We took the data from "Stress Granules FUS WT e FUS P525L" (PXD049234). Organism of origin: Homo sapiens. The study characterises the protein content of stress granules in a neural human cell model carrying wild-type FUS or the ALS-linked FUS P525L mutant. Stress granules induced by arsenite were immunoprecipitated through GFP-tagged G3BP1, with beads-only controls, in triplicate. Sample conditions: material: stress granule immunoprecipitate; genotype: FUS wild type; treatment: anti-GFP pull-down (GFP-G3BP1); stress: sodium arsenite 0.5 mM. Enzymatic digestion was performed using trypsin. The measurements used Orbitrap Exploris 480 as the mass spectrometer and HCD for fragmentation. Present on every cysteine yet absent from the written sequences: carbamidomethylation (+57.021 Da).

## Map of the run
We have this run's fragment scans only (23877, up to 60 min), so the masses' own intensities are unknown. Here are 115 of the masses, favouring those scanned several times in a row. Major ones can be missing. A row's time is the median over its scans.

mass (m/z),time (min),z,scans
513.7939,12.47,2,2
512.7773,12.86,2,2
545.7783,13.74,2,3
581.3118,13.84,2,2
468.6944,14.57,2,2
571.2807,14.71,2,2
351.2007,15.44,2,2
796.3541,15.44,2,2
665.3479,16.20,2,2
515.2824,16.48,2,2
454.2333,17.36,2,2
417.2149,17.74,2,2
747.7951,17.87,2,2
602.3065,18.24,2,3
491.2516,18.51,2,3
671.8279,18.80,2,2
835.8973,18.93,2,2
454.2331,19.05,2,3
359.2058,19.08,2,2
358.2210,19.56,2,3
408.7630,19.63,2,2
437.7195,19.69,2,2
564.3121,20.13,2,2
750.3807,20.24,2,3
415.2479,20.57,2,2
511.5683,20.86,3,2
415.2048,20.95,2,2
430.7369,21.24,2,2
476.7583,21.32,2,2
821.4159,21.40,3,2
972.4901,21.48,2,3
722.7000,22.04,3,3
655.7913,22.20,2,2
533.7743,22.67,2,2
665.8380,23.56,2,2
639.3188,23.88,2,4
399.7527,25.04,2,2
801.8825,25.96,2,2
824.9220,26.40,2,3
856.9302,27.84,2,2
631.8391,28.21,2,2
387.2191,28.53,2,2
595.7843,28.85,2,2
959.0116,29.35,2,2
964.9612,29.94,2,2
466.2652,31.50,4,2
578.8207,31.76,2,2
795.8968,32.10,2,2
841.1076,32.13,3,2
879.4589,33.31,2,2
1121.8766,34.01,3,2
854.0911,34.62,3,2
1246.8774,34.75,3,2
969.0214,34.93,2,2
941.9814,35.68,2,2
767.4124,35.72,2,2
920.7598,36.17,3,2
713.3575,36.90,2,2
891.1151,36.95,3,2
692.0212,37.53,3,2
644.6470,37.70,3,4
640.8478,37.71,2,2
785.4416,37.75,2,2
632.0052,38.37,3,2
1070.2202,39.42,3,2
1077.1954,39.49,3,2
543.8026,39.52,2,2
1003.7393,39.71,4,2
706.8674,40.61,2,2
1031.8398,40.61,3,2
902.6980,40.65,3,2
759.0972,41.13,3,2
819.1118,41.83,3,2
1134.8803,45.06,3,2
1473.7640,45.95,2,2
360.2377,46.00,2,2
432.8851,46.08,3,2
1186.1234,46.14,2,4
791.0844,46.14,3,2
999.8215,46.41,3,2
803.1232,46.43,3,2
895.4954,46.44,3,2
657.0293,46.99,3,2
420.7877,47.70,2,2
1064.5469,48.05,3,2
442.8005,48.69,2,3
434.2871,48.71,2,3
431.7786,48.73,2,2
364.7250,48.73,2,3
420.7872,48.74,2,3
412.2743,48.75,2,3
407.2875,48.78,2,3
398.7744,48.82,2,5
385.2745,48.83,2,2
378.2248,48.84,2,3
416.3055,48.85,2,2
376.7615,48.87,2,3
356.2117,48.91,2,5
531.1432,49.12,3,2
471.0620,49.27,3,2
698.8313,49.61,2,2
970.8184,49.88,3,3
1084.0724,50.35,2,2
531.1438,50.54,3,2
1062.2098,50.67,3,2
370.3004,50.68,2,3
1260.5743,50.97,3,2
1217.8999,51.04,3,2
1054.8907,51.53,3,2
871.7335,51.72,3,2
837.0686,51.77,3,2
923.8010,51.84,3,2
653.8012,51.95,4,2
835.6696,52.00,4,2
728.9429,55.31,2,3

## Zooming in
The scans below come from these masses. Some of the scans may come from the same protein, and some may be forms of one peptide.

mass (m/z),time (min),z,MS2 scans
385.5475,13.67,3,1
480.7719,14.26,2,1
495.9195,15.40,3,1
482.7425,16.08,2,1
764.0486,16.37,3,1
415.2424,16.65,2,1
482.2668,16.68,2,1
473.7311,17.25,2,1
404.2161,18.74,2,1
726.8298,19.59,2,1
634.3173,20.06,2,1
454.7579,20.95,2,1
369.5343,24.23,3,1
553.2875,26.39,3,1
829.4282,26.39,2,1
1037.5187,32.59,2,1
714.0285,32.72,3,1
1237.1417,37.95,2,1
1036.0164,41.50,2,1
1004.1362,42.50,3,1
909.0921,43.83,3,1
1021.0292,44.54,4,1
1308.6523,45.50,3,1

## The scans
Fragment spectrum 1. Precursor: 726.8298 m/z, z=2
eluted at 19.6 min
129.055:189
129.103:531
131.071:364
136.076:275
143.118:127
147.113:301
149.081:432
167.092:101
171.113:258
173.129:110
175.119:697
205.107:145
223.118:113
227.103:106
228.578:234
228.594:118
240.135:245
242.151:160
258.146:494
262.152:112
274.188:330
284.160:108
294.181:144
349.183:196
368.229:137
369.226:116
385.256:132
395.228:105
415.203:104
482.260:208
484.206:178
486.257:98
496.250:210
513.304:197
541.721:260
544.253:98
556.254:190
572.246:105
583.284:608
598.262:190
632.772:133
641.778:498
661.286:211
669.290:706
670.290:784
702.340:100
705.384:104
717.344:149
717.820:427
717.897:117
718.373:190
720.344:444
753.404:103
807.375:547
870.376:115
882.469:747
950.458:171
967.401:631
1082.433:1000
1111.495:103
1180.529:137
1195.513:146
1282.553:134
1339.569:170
Matches:
1) LGSLDCSHSFSSR (confidence 99%)
Annotation: 143.118 = a2, 171.113 = b2, 175.119 = y1, 240.135 = b3-H2O, 258.146 = b3, 262.152 = y2, 349.183 = y3, 484.206 = y8++, 486.257 = b5, 496.250 = y4, 541.721 = y9++, 583.284 = y5, 598.262 = y10++, 632.772 = y11-H2O++, 641.778 = y11++, 661.286 = y12-H2O++, 670.290 = y12++, 717.820 = precursor-H2O++, 720.344 = y6, 807.375 = y7, 870.376 = b8, 967.401 = y8, 1082.433 = y9, 1195.513 = y10, 1282.553 = y11, 1339.569 = y12

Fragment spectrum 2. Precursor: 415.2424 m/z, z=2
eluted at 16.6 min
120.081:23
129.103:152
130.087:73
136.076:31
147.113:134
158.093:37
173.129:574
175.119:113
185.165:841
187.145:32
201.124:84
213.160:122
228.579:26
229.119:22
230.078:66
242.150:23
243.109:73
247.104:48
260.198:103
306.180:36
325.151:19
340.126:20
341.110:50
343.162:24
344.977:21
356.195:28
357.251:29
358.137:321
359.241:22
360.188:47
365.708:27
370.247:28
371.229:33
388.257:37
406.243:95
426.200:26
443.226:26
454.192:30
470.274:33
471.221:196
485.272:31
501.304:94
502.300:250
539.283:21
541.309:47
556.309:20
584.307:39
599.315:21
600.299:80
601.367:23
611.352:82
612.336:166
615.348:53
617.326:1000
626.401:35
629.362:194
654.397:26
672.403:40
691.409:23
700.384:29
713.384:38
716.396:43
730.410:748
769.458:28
Matches:
1) VLDNQIK (confidence 99%)
Annotation: 129.103 = y1-H2O, 130.087 = y1-NH3, 147.113 = y1, 185.165 = a2, 201.124 = int(LD-CO), 213.160 = b2, 229.119 = int(LD), 230.078 = int(DN), 242.150 = int(QI), 243.109 = int(NQ), 260.198 = y2, 343.162 = int(LDN), 356.195 = int(NQI), 358.137 = int(DNQ), 365.708 = y6++, 370.247 = y3-H2O, 371.229 = y3-NH3, 388.257 = y3, 471.221 = int(LDNQ), 485.272 = y4-NH3, 502.300 = y4, 599.315 = y5-H2O, 600.299 = y5-NH3, 617.326 = y5, 713.384 = y6-NH3, 730.410 = y6

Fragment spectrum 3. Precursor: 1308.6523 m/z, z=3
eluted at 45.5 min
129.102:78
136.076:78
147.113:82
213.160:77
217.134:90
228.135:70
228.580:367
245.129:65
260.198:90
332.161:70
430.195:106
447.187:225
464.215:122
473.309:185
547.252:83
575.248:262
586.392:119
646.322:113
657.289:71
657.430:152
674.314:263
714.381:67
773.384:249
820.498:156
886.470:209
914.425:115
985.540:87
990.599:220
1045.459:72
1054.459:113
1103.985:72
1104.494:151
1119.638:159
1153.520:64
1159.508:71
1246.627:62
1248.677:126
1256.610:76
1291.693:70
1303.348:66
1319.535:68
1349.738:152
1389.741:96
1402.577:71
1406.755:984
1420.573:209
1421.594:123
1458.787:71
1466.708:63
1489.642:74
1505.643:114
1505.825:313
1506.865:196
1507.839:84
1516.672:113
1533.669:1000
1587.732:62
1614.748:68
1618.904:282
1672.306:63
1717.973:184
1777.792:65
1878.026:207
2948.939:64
Matches:
1) LEGDDRLDMNCTLPFSDQVVLVGTEEGLYALNVLK (confidence 99%)
Annotation: 129.102 = y1-H2O, 136.076 = imm(Y), 147.113 = y1, 213.160 = int(VL), 217.134 = int(PF-CO), 228.135 = int(QV), 245.129 = int(PF), 260.198 = y2, 332.161 = int(PFS), 430.195 = int(SDQV), 447.187 = int(PFSD), 473.309 = y4, 575.248 = int(PFSDQ), 586.392 = y5, 657.430 = y6, 674.314 = int(PFSDQV), 820.498 = y7, 914.425 = b8, 990.599 = y9, 1045.459 = b9, 1054.459 = b18++, 1103.985 = b19++, 1104.494 = b19++ M+1, 1119.638 = y10, 1153.520 = b20++, 1159.508 = b10, 1248.677 = y11, 1319.535 = b11, 1349.738 = y12, 1389.741 = y13-NH3, 1402.577 = b12-H2O, 1406.755 = y13, 1420.573 = b12, 1505.825 = y14, 1533.669 = b13, 1618.904 = y15, 1717.973 = y16, 1777.792 = b15

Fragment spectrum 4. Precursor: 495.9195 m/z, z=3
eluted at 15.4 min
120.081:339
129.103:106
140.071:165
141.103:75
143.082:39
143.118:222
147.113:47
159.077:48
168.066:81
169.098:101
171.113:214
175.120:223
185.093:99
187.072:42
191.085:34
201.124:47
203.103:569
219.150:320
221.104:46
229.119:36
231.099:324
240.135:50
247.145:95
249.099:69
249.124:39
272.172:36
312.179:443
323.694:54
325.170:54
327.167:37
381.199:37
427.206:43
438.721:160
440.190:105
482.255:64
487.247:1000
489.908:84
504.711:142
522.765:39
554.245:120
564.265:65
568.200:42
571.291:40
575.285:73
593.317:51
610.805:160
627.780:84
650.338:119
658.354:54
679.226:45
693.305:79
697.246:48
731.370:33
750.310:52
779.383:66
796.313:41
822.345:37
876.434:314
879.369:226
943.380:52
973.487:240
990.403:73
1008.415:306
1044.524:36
Matches:
1) VASSPAPPEGPSHPR (confidence 99%)
Annotation: 143.118 = a2, 171.113 = b2, 175.120 = y1, 240.135 = b3-H2O, 272.172 = y2, 327.167 = b4-H2O, 438.721 = y8++, 487.247 = y9++, 522.765 = y10++, 571.291 = y11++, 593.317 = y5, 650.338 = y6, 779.383 = y7, 876.434 = y8, 973.487 = y9, 1044.524 = y10

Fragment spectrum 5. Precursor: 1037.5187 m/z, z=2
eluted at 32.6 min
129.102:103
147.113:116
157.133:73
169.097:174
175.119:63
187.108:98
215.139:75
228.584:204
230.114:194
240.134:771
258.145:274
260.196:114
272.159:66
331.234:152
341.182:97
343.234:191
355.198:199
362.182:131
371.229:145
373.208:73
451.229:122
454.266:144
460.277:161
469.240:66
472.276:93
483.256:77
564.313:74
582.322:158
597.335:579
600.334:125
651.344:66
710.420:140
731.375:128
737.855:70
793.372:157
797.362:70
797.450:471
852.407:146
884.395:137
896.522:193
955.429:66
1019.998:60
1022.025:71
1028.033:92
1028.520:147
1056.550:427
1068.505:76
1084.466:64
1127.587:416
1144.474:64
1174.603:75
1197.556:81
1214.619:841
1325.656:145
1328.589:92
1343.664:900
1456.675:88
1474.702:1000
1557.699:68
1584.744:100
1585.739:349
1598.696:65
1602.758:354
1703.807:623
Matches:
1) VSALTQMESACVSIHEALK (confidence 99%)
Annotation: 129.102 = y1-H2O, 147.113 = y1, 169.097 = b2-H2O, 187.108 = b2, 215.139 = int(LT), 230.114 = int(TQ), 240.134 = b3-H2O, 258.145 = b3, 260.196 = y2, 272.159 = int(SAL), 331.234 = y3, 343.234 = a4, 371.229 = b4, 373.208 = int(SALT), 451.229 = int(IHEA), 454.266 = b5-H2O, 460.277 = y4, 472.276 = b5, 582.322 = b6-H2O, 597.335 = y5, 600.334 = b6, 710.420 = y6, 731.375 = b7, 737.855 = y13++, 793.372 = y14-NH3++, 797.450 = y7, 852.407 = y15++, 896.522 = y8, 1028.520 = precursor-H2O++, 1056.550 = y9, 1127.587 = y10, 1214.619 = y11, 1325.656 = y12-H2O, 1343.664 = y12, 1474.702 = y13, 1584.744 = y14-H2O, 1585.739 = y14-NH3, 1602.758 = y14, 1703.807 = y15

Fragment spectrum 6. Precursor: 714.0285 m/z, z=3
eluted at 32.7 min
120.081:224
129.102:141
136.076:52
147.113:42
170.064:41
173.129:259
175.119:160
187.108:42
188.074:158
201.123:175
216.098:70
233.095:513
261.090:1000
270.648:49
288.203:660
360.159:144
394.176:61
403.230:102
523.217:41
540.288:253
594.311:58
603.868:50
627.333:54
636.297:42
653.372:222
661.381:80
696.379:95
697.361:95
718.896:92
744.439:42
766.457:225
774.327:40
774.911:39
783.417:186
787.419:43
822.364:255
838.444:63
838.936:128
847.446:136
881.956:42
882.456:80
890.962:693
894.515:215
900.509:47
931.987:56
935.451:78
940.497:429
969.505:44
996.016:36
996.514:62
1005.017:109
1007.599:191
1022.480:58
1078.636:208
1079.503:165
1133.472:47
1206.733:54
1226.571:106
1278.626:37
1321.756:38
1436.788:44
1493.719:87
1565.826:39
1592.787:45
Matches:
1) MEVSQEDDKALQLLHDIR (confidence 99%)
Annotation: 175.119 = y1, 187.108 = int(VS), 216.098 = int(SQ), 233.095 = a2, 261.090 = b2, 270.648 = y4++, 288.203 = y2, 360.159 = b3, 403.230 = y3, 540.288 = y4, 594.311 = y15+++, 603.868 = y10++, 627.333 = y16+++, 653.372 = y5, 661.381 = y11++, 718.896 = y12++, 766.457 = y6, 774.911 = y13-NH3++, 783.417 = y13++, 838.444 = y14-H2O++, 838.936 = y14-NH3++, 847.446 = y14++, 881.956 = y15-H2O++, 882.456 = y15-NH3++, 890.962 = y15++, 894.515 = y7, 931.987 = y16-NH3++, 940.497 = y16++, 996.016 = y17-H2O++, 996.514 = y17-NH3++, 1005.017 = y17++, 1007.599 = y8, 1078.636 = y9, 1133.472 = b10, 1206.733 = y10, 1321.756 = y11, 1436.788 = y12, 1565.826 = y13
Probable second peptide in the scan: SLFGSIGEIESCK/2 at m/z 713.85, with 147.113 = y1, 201.123 = b2, 394.176 = y3, 523.217 = y4, 822.364 = y7, 935.451 = y8, 1022.480 = y9, 1079.503 = y10, 1226.571 = y11

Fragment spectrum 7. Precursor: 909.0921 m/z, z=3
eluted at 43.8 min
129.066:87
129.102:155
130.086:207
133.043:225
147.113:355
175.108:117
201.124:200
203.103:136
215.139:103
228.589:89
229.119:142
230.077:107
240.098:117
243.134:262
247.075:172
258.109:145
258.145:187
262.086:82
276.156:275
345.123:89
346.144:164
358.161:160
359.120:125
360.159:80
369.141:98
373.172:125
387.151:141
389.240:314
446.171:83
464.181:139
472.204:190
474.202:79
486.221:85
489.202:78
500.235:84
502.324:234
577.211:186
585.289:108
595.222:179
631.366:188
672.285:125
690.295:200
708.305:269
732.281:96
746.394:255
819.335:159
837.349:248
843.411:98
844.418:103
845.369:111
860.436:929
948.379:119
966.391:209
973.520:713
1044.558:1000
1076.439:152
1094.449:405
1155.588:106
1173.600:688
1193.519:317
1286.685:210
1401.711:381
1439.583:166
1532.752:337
Matches:
1) TTCTMLEEQVMDLEALNDELLEK (confidence 99%)
Annotation: 129.102 = y1-H2O, 130.086 = y1-NH3, 133.043 = imm(C(cam)), 147.113 = y1, 175.108 = a2, 201.124 = int(DL-CO), 203.103 = b2, 215.139 = int(LE-CO), 229.119 = int(DL), 230.077 = int(ND), 240.098 = int(EQ-H2O), 243.134 = int(LE), 247.075 = int(MD), 258.109 = int(EQ), 258.145 = y2-H2O, 262.086 = int(TC), 276.156 = y2, 345.123 = b3-H2O, 346.144 = int(VMD), 358.161 = int(DLE), 359.120 = int(NDE), 360.159 = int(MDL), 369.141 = int(EEQ-H2O), 387.151 = int(EEQ), 389.240 = y3, 446.171 = b4-H2O, 464.181 = b4, 472.204 = int(LNDE), 474.202 = int(QVMD), 486.221 = int(EEQV), 489.202 = int(MDLE), 500.235 = int(LEEQ), 502.324 = y4, 577.211 = b5-H2O, 595.222 = b5, 631.366 = y5, 690.295 = b6-H2O, 708.305 = b6, 746.394 = y6, 819.335 = b7-H2O, 837.349 = b7, 843.411 = y7-NH3, 844.418 = y7-NH3 M+1, 860.436 = y7, 948.379 = b8-H2O, 966.391 = b8, 973.520 = y8, 1044.558 = y9, 1076.439 = b9-H2O, 1094.449 = b9, 1155.588 = y10-H2O, 1173.600 = y10, 1193.519 = b10, 1286.685 = y11, 1401.711 = y12, 1439.583 = b12, 1532.752 = y13

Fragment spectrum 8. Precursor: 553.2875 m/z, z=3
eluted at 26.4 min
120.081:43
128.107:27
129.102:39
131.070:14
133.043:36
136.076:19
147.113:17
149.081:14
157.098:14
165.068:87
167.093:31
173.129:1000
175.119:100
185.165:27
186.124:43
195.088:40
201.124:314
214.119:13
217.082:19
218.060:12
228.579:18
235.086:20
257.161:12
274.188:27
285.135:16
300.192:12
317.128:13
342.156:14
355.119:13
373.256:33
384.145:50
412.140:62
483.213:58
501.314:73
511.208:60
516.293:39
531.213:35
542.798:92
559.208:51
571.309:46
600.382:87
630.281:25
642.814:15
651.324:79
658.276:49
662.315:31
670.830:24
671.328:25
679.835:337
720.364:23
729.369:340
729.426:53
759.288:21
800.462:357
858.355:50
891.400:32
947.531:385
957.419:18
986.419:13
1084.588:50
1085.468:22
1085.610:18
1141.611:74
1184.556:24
Matches:
1) SLVGCGHFAEVQVVR (confidence 99%)
Annotation: 120.081 = imm(F), 129.102 = int(VG-CO), 133.043 = imm(C(cam)), 157.098 = int(VG), 167.093 = int(GH-CO), 173.129 = a2, 175.119 = y1, 195.088 = int(GH), 201.124 = b2, 218.060 = int(GC), 257.161 = y2-NH3, 274.188 = y2, 285.135 = int(HF), 300.192 = b3, 317.128 = int(VGC), 342.156 = int(GHF), 355.119 = int(CGH), 373.256 = y3, 412.140 = int(GCGH), 501.314 = y4, 542.798 = y9++, 571.309 = y10++, 600.382 = y5, 642.814 = y11-NH3++, 651.324 = y11++, 670.830 = y12-H2O++, 671.328 = y12-NH3++, 679.835 = y12++, 720.364 = y13-H2O++, 729.369 = y13++, 729.426 = y6, 800.462 = y7, 947.531 = y8, 1084.588 = y9, 1141.611 = y10

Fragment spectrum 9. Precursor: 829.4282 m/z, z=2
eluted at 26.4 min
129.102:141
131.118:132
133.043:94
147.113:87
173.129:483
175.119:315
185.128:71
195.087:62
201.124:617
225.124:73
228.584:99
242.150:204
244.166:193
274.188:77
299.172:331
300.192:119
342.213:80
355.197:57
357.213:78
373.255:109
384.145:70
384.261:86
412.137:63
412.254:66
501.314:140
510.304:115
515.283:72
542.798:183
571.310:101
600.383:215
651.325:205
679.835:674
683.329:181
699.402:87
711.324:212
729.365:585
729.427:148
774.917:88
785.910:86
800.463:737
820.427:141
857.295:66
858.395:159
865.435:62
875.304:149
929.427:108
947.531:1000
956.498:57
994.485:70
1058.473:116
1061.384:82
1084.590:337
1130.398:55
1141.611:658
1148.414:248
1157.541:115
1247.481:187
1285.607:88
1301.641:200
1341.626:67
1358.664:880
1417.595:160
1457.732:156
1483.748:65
The same neutral mass as scan 8, at another charge and at about the same time. Recurring here: that scan's y8, y9, y9++, y10, y10++, y11++, y12++ and y13++.
Matches:
1) SLVGCGHFAEVQVVR (confidence 99%)
Annotation: 133.043 = imm(C(cam)), 173.129 = a2, 175.119 = y1, 195.087 = int(GH), 201.124 = b2, 274.188 = y2, 300.192 = b3, 357.213 = b4, 373.255 = y3, 412.137 = int(GCGH), 501.314 = y4, 542.798 = y9++, 571.310 = y10++, 600.383 = y5, 651.325 = y11++, 679.835 = y12++, 683.329 = a7, 711.324 = b7, 729.365 = y13++, 729.427 = y6, 785.910 = y14++, 800.463 = y7, 820.427 = precursor-H2O++, 858.395 = b8, 929.427 = b9, 947.531 = y8, 1058.473 = b10, 1084.590 = y9, 1141.611 = y10, 1157.541 = b11, 1285.607 = b12, 1301.641 = y11, 1341.626 = y12-NH3, 1358.664 = y12, 1457.732 = y13, 1483.748 = b14

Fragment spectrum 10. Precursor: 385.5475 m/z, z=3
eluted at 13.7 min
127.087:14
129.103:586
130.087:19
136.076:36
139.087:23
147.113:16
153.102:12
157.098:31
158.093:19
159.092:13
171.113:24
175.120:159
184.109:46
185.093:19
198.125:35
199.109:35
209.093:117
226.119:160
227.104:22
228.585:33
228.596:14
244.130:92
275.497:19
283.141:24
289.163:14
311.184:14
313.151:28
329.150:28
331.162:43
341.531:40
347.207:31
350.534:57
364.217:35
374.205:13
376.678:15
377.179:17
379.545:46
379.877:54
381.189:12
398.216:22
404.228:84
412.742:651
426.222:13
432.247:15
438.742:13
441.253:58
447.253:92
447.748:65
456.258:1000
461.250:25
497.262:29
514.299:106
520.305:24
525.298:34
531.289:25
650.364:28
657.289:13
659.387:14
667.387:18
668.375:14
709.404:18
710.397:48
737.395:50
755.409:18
Matches:
1) DKSPGRPLER (confidence 99%)
Annotation: 157.098 = int(SP-CO), 158.093 = y1-NH3, 175.120 = y1, 185.093 = int(SP), 226.119 = b2-H2O, 227.104 = b2-NH3, 244.130 = b2, 275.497 = y7+++, 311.184 = int(PGR), 313.151 = b3-H2O, 331.162 = b3, 347.207 = y9+++, 364.217 = y6++, 379.545 = precursor-H2O+++, 379.877 = precursor-NH3+++, 398.216 = int(SPGR), 404.228 = y7-NH3++, 412.742 = y7++, 447.253 = y8-H2O++, 447.748 = y8-NH3++, 456.258 = y8++, 514.299 = y4, 520.305 = y9++, 650.364 = int(PGRPLE), 710.397 = y6-NH3

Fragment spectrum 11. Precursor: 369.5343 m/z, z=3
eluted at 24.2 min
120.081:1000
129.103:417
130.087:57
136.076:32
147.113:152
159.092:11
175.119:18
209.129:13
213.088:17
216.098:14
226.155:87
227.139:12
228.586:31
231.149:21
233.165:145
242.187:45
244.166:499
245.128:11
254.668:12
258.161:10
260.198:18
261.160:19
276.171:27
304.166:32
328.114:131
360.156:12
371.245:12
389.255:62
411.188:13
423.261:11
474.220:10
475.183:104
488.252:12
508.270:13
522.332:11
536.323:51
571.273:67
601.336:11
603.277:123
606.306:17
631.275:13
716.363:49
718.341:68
Matches:
1) FLKFPDDPK (confidence 99%)
Annotation: 120.081 = imm(F), 129.103 = y1-H2O, 130.087 = y1-NH3, 147.113 = y1, 213.088 = int(PD), 226.155 = y2-H2O, 227.139 = y2-NH3, 233.165 = a2, 242.187 = int(LK), 244.166 = y2, 245.128 = int(FP), 261.160 = b2, 276.171 = int(KF), 328.114 = int(PDD), 360.156 = int(FPD), 371.245 = b3-H2O, 389.255 = b3, 474.220 = y4, 475.183 = int(FPDD), 488.252 = int(KFPD), 536.323 = b4, 571.273 = y5, 718.341 = y6

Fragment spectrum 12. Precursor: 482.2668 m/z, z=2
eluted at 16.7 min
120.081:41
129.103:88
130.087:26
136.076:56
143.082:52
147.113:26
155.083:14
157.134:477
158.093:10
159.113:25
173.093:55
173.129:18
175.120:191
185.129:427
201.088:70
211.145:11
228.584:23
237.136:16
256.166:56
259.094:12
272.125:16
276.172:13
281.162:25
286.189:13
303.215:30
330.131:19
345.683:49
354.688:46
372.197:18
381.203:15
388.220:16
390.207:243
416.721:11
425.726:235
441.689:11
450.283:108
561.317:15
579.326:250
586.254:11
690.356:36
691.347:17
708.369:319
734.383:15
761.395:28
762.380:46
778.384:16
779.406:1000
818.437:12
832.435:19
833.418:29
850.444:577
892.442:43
Matches:
1) LAAEEFKR (confidence 99%)
Annotation: 120.081 = imm(F), 143.082 = int(AA), 157.134 = a2, 158.093 = y1-NH3, 173.093 = int(AE-CO), 175.120 = y1, 185.129 = b2, 201.088 = int(AE), 256.166 = b3, 259.094 = int(EE), 272.125 = int(AAE), 276.172 = int(FK), 281.162 = y4-H2O++, 286.189 = y2-NH3, 303.215 = y2, 330.131 = int(AEE), 345.683 = y5-H2O++, 354.688 = y5++, 381.203 = y6-H2O++, 390.207 = y6++, 416.721 = y7-H2O++, 425.726 = y7++, 450.283 = y3, 561.317 = y4-H2O, 579.326 = y4, 690.356 = y5-H2O, 691.347 = y5-NH3, 708.369 = y5, 761.395 = y6-H2O, 762.380 = y6-NH3, 779.406 = y6, 832.435 = y7-H2O, 833.418 = y7-NH3, 850.444 = y7

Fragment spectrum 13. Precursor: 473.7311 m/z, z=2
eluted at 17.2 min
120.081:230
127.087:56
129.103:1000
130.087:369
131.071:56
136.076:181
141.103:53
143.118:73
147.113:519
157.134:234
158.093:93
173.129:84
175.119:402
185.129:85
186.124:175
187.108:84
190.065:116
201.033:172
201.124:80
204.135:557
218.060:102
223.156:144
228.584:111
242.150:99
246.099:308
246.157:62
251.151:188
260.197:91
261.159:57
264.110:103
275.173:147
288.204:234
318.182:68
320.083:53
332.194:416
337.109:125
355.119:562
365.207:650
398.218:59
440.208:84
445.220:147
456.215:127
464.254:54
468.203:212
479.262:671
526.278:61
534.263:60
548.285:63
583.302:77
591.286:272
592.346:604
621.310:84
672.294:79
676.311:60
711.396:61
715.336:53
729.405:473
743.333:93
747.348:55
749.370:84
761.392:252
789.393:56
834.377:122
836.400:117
Matches:
1) GCHLFGAGK (confidence 99%)
Annotation: 120.081 = imm(F), 129.103 = y1-H2O, 130.087 = y1-NH3, 147.113 = y1, 186.124 = y2-H2O, 187.108 = y2-NH3, 190.065 = a2, 204.135 = y2, 218.060 = b2, 223.156 = int(HL-CO), 251.151 = int(HL), 261.159 = int(LF), 275.173 = y3, 318.182 = int(LFG), 332.194 = y4, 337.109 = b3-H2O, 355.119 = b3, 365.207 = y7++, 398.218 = int(HLF), 440.208 = a4, 445.220 = y8++, 468.203 = b4, 479.262 = y5, 592.346 = y6, 672.294 = b6, 715.336 = a7, 729.405 = y7, 743.333 = b7

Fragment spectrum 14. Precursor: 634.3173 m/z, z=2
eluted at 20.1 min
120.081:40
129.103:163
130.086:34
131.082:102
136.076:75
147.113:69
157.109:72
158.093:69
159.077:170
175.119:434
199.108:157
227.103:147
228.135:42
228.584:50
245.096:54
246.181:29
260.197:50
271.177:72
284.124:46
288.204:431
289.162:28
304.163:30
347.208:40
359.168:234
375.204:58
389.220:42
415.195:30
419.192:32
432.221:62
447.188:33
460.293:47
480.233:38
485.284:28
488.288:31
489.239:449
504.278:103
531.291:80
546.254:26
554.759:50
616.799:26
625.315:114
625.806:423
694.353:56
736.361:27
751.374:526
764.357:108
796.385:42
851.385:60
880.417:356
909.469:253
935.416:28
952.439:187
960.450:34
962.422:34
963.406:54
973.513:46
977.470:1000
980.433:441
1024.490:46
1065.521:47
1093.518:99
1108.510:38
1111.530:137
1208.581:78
Matches:
1) RSDLYESELR (confidence 99%)
Annotation: 136.076 = imm(Y), 157.109 = y1-H2O, 158.093 = y1-NH3, 175.119 = y1, 271.177 = y2-NH3, 288.204 = y2, 359.168 = b3, 504.278 = y4, 625.315 = precursor-H2O++, 625.806 = precursor-NH3++, 736.361 = a6, 764.357 = b6, 796.385 = y6, 851.385 = b7, 909.469 = y7, 952.439 = a8, 962.422 = b8-H2O, 963.406 = b8-NH3, 980.433 = b8, 1024.490 = y8, 1065.521 = a9, 1093.518 = b9, 1111.530 = y9
Probable second peptide in the scan: SAMPEGYVQER/2 at m/z 633.79, with 159.077 = b2, 304.163 = y2, 432.221 = y3, 531.291 = y4, 694.353 = y5, 751.374 = y6, 880.417 = y7, 977.470 = y8, 1108.510 = y9

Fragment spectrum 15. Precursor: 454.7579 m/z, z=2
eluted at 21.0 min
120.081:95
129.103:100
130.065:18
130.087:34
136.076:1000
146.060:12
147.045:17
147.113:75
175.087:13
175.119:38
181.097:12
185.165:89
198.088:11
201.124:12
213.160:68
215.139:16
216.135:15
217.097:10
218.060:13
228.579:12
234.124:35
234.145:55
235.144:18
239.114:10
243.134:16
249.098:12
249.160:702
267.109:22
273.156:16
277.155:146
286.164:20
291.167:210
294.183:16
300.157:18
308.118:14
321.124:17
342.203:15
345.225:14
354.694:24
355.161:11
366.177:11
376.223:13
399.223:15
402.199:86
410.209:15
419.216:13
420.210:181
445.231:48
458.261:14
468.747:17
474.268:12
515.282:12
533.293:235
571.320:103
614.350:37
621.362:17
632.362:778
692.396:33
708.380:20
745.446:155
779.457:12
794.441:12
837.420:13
Matches:
1) YIVLEGSK (confidence 99%)
Annotation: 129.103 = y1-H2O, 130.087 = y1-NH3, 136.076 = imm(Y), 147.113 = y1, 185.165 = int(IV-CO), 213.160 = int(IV), 215.139 = int(LE-CO), 216.135 = y2-H2O, 234.145 = y2, 243.134 = int(LE), 249.160 = a2, 273.156 = y3-H2O, 277.155 = b2, 291.167 = y3, 300.157 = int(LEG), 342.203 = int(VLE), 376.223 = b3, 399.223 = int(VLEG), 402.199 = y4-H2O, 420.210 = y4, 515.282 = y5-H2O, 533.293 = y5, 614.350 = y6-H2O, 632.362 = y6, 745.446 = y7

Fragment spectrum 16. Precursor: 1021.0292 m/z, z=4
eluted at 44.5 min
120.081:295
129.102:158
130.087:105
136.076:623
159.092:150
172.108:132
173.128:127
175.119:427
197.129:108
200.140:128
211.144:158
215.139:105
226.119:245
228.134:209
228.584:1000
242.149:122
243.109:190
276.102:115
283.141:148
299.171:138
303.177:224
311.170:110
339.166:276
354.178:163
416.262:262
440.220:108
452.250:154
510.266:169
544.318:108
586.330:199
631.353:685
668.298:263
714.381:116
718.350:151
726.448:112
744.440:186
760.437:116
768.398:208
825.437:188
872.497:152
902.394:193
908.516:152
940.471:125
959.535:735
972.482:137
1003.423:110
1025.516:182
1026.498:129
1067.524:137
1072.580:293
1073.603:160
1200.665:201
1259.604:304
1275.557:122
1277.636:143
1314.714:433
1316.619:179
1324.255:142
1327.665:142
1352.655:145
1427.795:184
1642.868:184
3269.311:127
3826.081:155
Matches:
1) YAPNN(deam)GGLNPLFGPQQVAMLNQLSQLNQLSQISQLQR (confidence 60%)
2) YAPNNGGLN(deam)PLFGPQQVAMLNQLSQLNQLSQISQLQR (confidence 15%)
3) YAPN(deam)NGGLNPLFGPQQVAMLNQLSQLNQLSQISQLQR (confidence 10%)
The peaks do not settle the modification site.
Annotation under the best match: 120.081 = imm(F), 136.076 = imm(Y), 175.119 = y1, 228.134 = int(GGL), 283.141 = int(APN), 299.171 = int(QVA), 303.177 = y2, 354.178 = int(PQQ), 416.262 = y3, 544.318 = y4, 631.353 = y5, 744.440 = y6, 872.497 = y7, 902.394 = b9, 959.535 = y8, 1200.665 = y10, 1259.604 = b12, 1314.714 = y11, 1316.619 = b13, 1427.795 = y12, 1642.868 = y14

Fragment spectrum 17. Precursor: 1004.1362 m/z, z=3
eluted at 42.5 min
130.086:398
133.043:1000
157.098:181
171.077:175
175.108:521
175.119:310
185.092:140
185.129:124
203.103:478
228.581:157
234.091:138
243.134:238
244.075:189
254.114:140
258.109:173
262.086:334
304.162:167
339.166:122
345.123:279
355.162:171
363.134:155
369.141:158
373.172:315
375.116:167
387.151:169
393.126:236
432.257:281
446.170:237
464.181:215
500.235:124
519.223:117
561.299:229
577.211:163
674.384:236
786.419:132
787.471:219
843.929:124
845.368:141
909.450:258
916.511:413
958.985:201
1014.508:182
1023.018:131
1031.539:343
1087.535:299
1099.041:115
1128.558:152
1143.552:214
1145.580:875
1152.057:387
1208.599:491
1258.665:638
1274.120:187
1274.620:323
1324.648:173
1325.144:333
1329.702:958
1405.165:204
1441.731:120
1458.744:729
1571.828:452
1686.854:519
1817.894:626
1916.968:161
Compared with scan 7, this peptide measures about 285.13 Da heavier. Shared peaks include scan 7's b2 and b4. Moved by the same mass: scan 7's y1 to 432.257 (y3 here), y2 to 561.299 (y4 here), y3 to 674.384 (y5 here), y4 to 787.471 (y6 here), y5 to 916.511 (y7 here).
Matches:
1) TTCTMLEEQVMDLEALNDELLEKER (confidence 99%)
Annotation: 133.043 = imm(C(cam)), 175.108 = a2, 175.119 = y1, 185.092 = b2-H2O, 185.129 = int(AL), 203.103 = b2, 234.091 = int(TC-CO), 243.134 = int(LE), 244.075 = int(TC-H2O), 258.109 = int(EQ), 262.086 = int(TC), 304.162 = y2, 345.123 = b3-H2O, 363.134 = b3, 369.141 = int(EEQ-H2O), 375.116 = int(CTM-H2O), 387.151 = int(EEQ), 393.126 = int(CTM), 432.257 = y3, 446.170 = b4-H2O, 464.181 = b4, 500.235 = int(LEEQ), 561.299 = y4, 577.211 = b5-H2O, 674.384 = y5, 786.419 = y13++, 787.471 = y6, 843.929 = y14++, 909.450 = y15++, 916.511 = y7, 958.985 = y16++, 1014.508 = y8-NH3, 1023.018 = y17++, 1031.539 = y8, 1087.535 = y18++, 1128.558 = y9-NH3, 1143.552 = y19-NH3++, 1145.580 = y9, 1152.057 = y19++, 1208.599 = y20++, 1258.665 = y10, 1274.120 = y21++, 1274.620 = y21++ M+1, 1324.648 = y22++, 1325.144 = y22++ M+1, 1329.702 = y11, 1458.744 = y12, 1571.828 = y13, 1686.854 = y14, 1817.894 = y15, 1916.968 = y16

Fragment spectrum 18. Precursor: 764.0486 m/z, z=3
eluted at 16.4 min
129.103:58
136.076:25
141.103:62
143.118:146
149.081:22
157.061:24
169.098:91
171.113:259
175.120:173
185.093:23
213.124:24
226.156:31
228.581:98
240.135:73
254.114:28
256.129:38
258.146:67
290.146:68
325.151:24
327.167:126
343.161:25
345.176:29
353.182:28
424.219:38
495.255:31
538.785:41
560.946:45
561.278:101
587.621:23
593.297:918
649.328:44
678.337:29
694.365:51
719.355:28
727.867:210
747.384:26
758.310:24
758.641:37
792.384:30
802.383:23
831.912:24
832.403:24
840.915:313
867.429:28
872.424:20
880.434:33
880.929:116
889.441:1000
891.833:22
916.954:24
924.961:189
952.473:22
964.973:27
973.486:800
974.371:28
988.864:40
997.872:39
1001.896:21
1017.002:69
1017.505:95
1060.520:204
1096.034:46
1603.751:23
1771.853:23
Against scan 4, this peptide measures about 804.39 Da heavier. Shared peaks include scan 4's b2 and y1. Moved by the same mass, divided by the ion's charge: that scan's y8++ to 840.915 (y15++ here), y9++ to 889.441 (y16++ here), y10++ to 924.961 (y17++ here), y11++ to 973.486 (y18++ here).
Matches:
1) VASSPAPPEGPSHPREPSTPHR (confidence 99%)
Annotation: 141.103 = int(PA-CO), 143.118 = a2, 169.098 = int(PA), 171.113 = b2, 175.120 = y1, 185.093 = int(SP), 240.135 = b3-H2O, 256.129 = int(SPA), 258.146 = b3, 327.167 = b4-H2O, 343.161 = int(ASSP), 345.176 = b4, 353.182 = int(SPAP), 424.219 = b5-H2O, 495.255 = b6-H2O, 538.785 = y9++, 678.337 = y19+++, 694.365 = y6, 719.355 = y13-NH3++, 727.867 = y13++, 792.384 = y14++, 831.912 = y15-H2O++, 832.403 = y15-NH3++, 840.915 = y15++, 880.434 = y16-H2O++, 880.929 = y16-NH3++, 889.441 = y16++, 924.961 = y17++, 964.973 = y18-NH3++, 973.486 = y18++, 1017.002 = y19++, 1017.505 = y19++ M+1, 1060.520 = y20++, 1096.034 = y21++

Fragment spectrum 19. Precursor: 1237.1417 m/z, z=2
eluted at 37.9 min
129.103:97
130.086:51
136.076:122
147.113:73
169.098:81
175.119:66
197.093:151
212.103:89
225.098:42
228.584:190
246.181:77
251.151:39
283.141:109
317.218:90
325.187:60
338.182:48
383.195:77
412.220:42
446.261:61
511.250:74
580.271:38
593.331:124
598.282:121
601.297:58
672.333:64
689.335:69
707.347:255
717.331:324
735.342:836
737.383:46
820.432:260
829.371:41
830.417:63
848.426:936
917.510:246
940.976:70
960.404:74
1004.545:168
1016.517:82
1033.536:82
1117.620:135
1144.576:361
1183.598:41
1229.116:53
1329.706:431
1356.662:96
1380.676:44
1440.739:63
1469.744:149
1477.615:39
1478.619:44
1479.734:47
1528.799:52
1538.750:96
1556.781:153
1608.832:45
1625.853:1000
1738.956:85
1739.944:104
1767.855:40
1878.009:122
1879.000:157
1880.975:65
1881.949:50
Matches:
1) (pyro)-QSLAQSHLPAQPDISPNIFEAVK (confidence 99%)
Annotation: 129.103 = y1-H2O, 130.086 = y1-NH3, 147.113 = y1, 169.098 = int(PA), 212.103 = int(PN), 225.098 = int(SH), 246.181 = y2, 251.151 = int(HL), 317.218 = y3, 325.187 = int(PNI), 338.182 = int(SHL), 383.195 = b4, 412.220 = int(ISPN), 446.261 = y4, 511.250 = b5, 580.271 = b6-H2O, 593.331 = y5, 598.282 = b6, 601.297 = int(PNIFE), 672.333 = int(PNIFEA), 707.347 = a7, 717.331 = b7-H2O, 735.342 = b7, 820.432 = a8, 830.417 = b8-H2O, 848.426 = b8, 917.510 = y8, 940.976 = b18++, 1004.545 = y9, 1016.517 = b10, 1117.620 = y10, 1144.576 = b11, 1329.706 = y12, 1356.662 = b13, 1440.739 = y13-NH3, 1469.744 = b14, 1528.799 = y14, 1538.750 = b15-H2O, 1556.781 = b15, 1608.832 = y15-NH3, 1625.853 = y15, 1738.956 = y16, 1767.855 = b17

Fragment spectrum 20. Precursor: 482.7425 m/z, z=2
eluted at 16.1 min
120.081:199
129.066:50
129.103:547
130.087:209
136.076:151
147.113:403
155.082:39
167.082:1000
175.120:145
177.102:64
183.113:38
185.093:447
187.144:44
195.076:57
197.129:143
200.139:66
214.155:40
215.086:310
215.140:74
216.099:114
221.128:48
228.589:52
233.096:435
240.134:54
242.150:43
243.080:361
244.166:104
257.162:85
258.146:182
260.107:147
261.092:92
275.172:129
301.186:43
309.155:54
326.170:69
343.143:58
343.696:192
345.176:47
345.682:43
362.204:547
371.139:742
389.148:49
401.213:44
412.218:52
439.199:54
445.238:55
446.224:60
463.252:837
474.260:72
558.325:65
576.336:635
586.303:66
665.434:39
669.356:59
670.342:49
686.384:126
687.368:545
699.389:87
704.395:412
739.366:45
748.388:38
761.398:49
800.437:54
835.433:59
Matches:
1) EMQLTSQK (confidence 99%)
Annotation: 129.103 = y1-H2O, 130.087 = y1-NH3, 147.113 = y1, 187.144 = int(LT-CO), 197.129 = int(LT-H2O), 214.155 = int(QL-CO), 215.140 = int(LT), 216.099 = int(SQ), 233.096 = a2, 242.150 = int(QL), 243.080 = b2-H2O, 257.162 = y2-H2O, 258.146 = y2-NH3, 260.107 = int(MQ), 261.092 = b2, 275.172 = y2, 343.696 = y6-H2O++, 345.176 = y3-NH3, 362.204 = y3, 371.139 = b3-H2O, 389.148 = b3, 445.238 = y4-H2O, 446.224 = y4-NH3, 463.252 = y4, 558.325 = y5-H2O, 576.336 = y5, 686.384 = y6-H2O, 687.368 = y6-NH3, 704.395 = y6, 835.433 = y7

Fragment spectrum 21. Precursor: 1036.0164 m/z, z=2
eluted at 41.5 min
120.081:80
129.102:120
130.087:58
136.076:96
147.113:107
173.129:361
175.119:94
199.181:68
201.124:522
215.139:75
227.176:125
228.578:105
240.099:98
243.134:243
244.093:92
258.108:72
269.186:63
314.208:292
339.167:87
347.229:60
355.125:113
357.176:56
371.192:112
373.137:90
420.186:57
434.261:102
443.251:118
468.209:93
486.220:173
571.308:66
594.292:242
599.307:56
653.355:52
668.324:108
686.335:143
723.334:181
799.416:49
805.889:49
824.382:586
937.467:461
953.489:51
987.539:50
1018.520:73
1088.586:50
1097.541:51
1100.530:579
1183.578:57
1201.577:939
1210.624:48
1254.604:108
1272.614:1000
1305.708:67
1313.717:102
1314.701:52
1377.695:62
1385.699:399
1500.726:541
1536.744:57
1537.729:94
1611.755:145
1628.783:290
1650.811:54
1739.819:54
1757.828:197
Matches:
1) SLLEQDLATYITECSSLK (confidence 99%)
Annotation: 129.102 = y1-H2O, 130.087 = y1-NH3, 136.076 = imm(Y), 147.113 = y1, 173.129 = a2, 199.181 = int(LL-CO), 201.124 = b2, 215.139 = int(IT), 227.176 = int(LL), 240.099 = int(EQ-H2O), 243.134 = int(LE), 244.093 = int(QD), 258.108 = int(EQ), 314.208 = b3, 347.229 = y3, 355.125 = int(EQD-H2O), 357.176 = int(QDL), 371.192 = int(LEQ), 373.137 = int(EQD), 434.261 = y4, 443.251 = b4, 486.220 = int(LEQD), 571.308 = b5, 594.292 = y5, 668.324 = b6-H2O, 686.335 = b6, 723.334 = y6, 799.416 = b7, 805.889 = y14-H2O++, 824.382 = y7, 937.467 = y8, 953.489 = b9-H2O, 1100.530 = y9, 1201.577 = y10, 1254.604 = y11-H2O, 1272.614 = y11, 1385.699 = y12, 1500.726 = y13, 1611.755 = y14-NH3, 1628.783 = y14, 1739.819 = y15-H2O, 1757.828 = y15

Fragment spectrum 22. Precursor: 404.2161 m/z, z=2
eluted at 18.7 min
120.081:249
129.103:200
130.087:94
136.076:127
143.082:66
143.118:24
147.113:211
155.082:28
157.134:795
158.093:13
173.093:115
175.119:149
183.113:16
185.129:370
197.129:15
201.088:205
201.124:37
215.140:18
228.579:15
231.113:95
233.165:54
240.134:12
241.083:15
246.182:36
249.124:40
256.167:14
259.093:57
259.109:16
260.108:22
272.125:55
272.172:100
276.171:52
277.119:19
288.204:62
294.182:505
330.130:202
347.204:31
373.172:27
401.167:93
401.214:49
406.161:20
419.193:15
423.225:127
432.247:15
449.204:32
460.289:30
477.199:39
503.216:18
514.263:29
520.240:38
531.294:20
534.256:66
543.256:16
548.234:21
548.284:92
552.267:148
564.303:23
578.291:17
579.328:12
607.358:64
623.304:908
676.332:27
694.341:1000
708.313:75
Relative to scan 12, this peptide measures about 156.10 Da lighter. Shared peaks include that scan's b2 and b3. Shifted by that mass: that scan's y2 to 147.113 (y1 here), y3 to 294.182 (y2 here), y4 to 423.225 (y3 here), y5 to 552.267 (y4 here), y6 to 623.304 (y5 here).
Matches:
1) LAAEEFK (confidence 99%)
Annotation: 120.081 = imm(F), 129.103 = y1-H2O, 130.087 = y1-NH3, 143.082 = int(AA), 147.113 = y1, 157.134 = a2, 173.093 = int(AE-CO), 185.129 = b2, 201.088 = int(AE), 241.083 = int(EE-H2O), 249.124 = int(EF-CO), 256.167 = b3, 259.093 = int(EE), 259.109 = int(EF-H2O), 272.125 = int(AAE), 276.171 = y2-H2O, 277.119 = int(EF), 294.182 = y2, 330.130 = int(AEE), 401.167 = int(AAEE), 406.161 = int(EEF), 423.225 = y3, 477.199 = int(AEEF), 534.256 = y4-H2O, 552.267 = y4, 623.304 = y5, 676.332 = y6-H2O, 694.341 = y6

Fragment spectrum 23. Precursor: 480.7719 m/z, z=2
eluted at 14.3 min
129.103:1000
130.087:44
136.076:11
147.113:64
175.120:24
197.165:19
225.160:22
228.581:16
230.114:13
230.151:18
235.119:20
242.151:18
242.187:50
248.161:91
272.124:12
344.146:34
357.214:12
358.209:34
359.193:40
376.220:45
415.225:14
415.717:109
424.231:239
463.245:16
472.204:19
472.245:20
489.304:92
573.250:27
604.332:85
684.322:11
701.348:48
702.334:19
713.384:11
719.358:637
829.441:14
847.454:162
Matches:
1) LKDDIQTK (confidence 99%)
Annotation: 129.103 = y1-H2O, 130.087 = y1-NH3, 147.113 = y1, 225.160 = b2-NH3, 230.114 = int(QT), 230.151 = y2-H2O, 242.151 = int(IQ), 242.187 = b2, 248.161 = y2, 344.146 = int(DDI), 357.214 = b3, 358.209 = y3-H2O, 359.193 = y3-NH3, 376.220 = y3, 415.225 = y7-H2O++, 415.717 = y7-NH3++, 424.231 = y7++, 472.204 = int(DDIQ), 472.245 = b4, 489.304 = y4, 604.332 = y5, 701.348 = y6-H2O, 702.334 = y6-NH3, 713.384 = b6, 719.358 = y6, 829.441 = y7-H2O, 847.454 = y7

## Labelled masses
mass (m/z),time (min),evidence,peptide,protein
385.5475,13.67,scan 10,DKSPGRPLER,CIT
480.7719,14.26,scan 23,LKDDIQTK,a variant or close relative of CIT
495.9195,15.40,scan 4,VASSPAPPEGPSHPR,CIT
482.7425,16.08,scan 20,EMQLTSQK,CIT
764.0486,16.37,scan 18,VASSPAPPEGPSHPREPSTPHR,CIT
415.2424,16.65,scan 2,VLDNQIK,CIT
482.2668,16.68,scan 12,LAAEEFKR,CIT
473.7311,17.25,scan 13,GCHLFGAGK,CIT
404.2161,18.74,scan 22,LAAEEFK,CIT (or a close relative)
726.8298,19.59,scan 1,LGSLDCSHSFSSR,TNRC6A
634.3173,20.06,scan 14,RSDLYESELR,CIT
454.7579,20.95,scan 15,YIVLEGSK,CIT
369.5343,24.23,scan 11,FLKFPDDPK,CIT
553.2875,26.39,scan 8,SLVGCGHFAEVQVVR,CIT
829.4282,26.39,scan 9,SLVGCGHFAEVQVVR,CIT
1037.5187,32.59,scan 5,VSALTQMESACVSIHEALK,TMED7 (or a close relative)
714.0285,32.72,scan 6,MEVSQEDDKALQLLHDIR,CIT
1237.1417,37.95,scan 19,(pyro)-QSLAQSHLPAQPDISPNIFEAVK,CIT
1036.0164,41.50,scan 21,SLLEQDLATYITECSSLK,CIT
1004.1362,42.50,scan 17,TTCTMLEEQVMDLEALNDELLEKER,CIT
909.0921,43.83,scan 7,TTCTMLEEQVMDLEALNDELLEK,CIT
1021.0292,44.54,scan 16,YAPNN(deam)GGLNPLFGPQQVAMLNQLSQLNQLSQISQLQR (site uncertain),TNRC6A
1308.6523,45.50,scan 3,LEGDDRLDMNCTLPFSDQVVLVGTEEGLYALNVLK,CIT

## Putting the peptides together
- Scans 1 and 16: 2 peptides of Trinucleotide repeat-containing gene 6A protein (TNRC6A, Q8NDV7). These scans cover residues 1382-1418 and 1882-1894 of its 1962 residues.
- Scans 2, 3, 4, 6, 7, 8, 9, 10, 11, 12, 13, 14, 15, 17, 18, 19, 20, 21, 22 and 23: 19 peptides of Citron Rho-interacting kinase (CIT, O14578) or of its close relatives.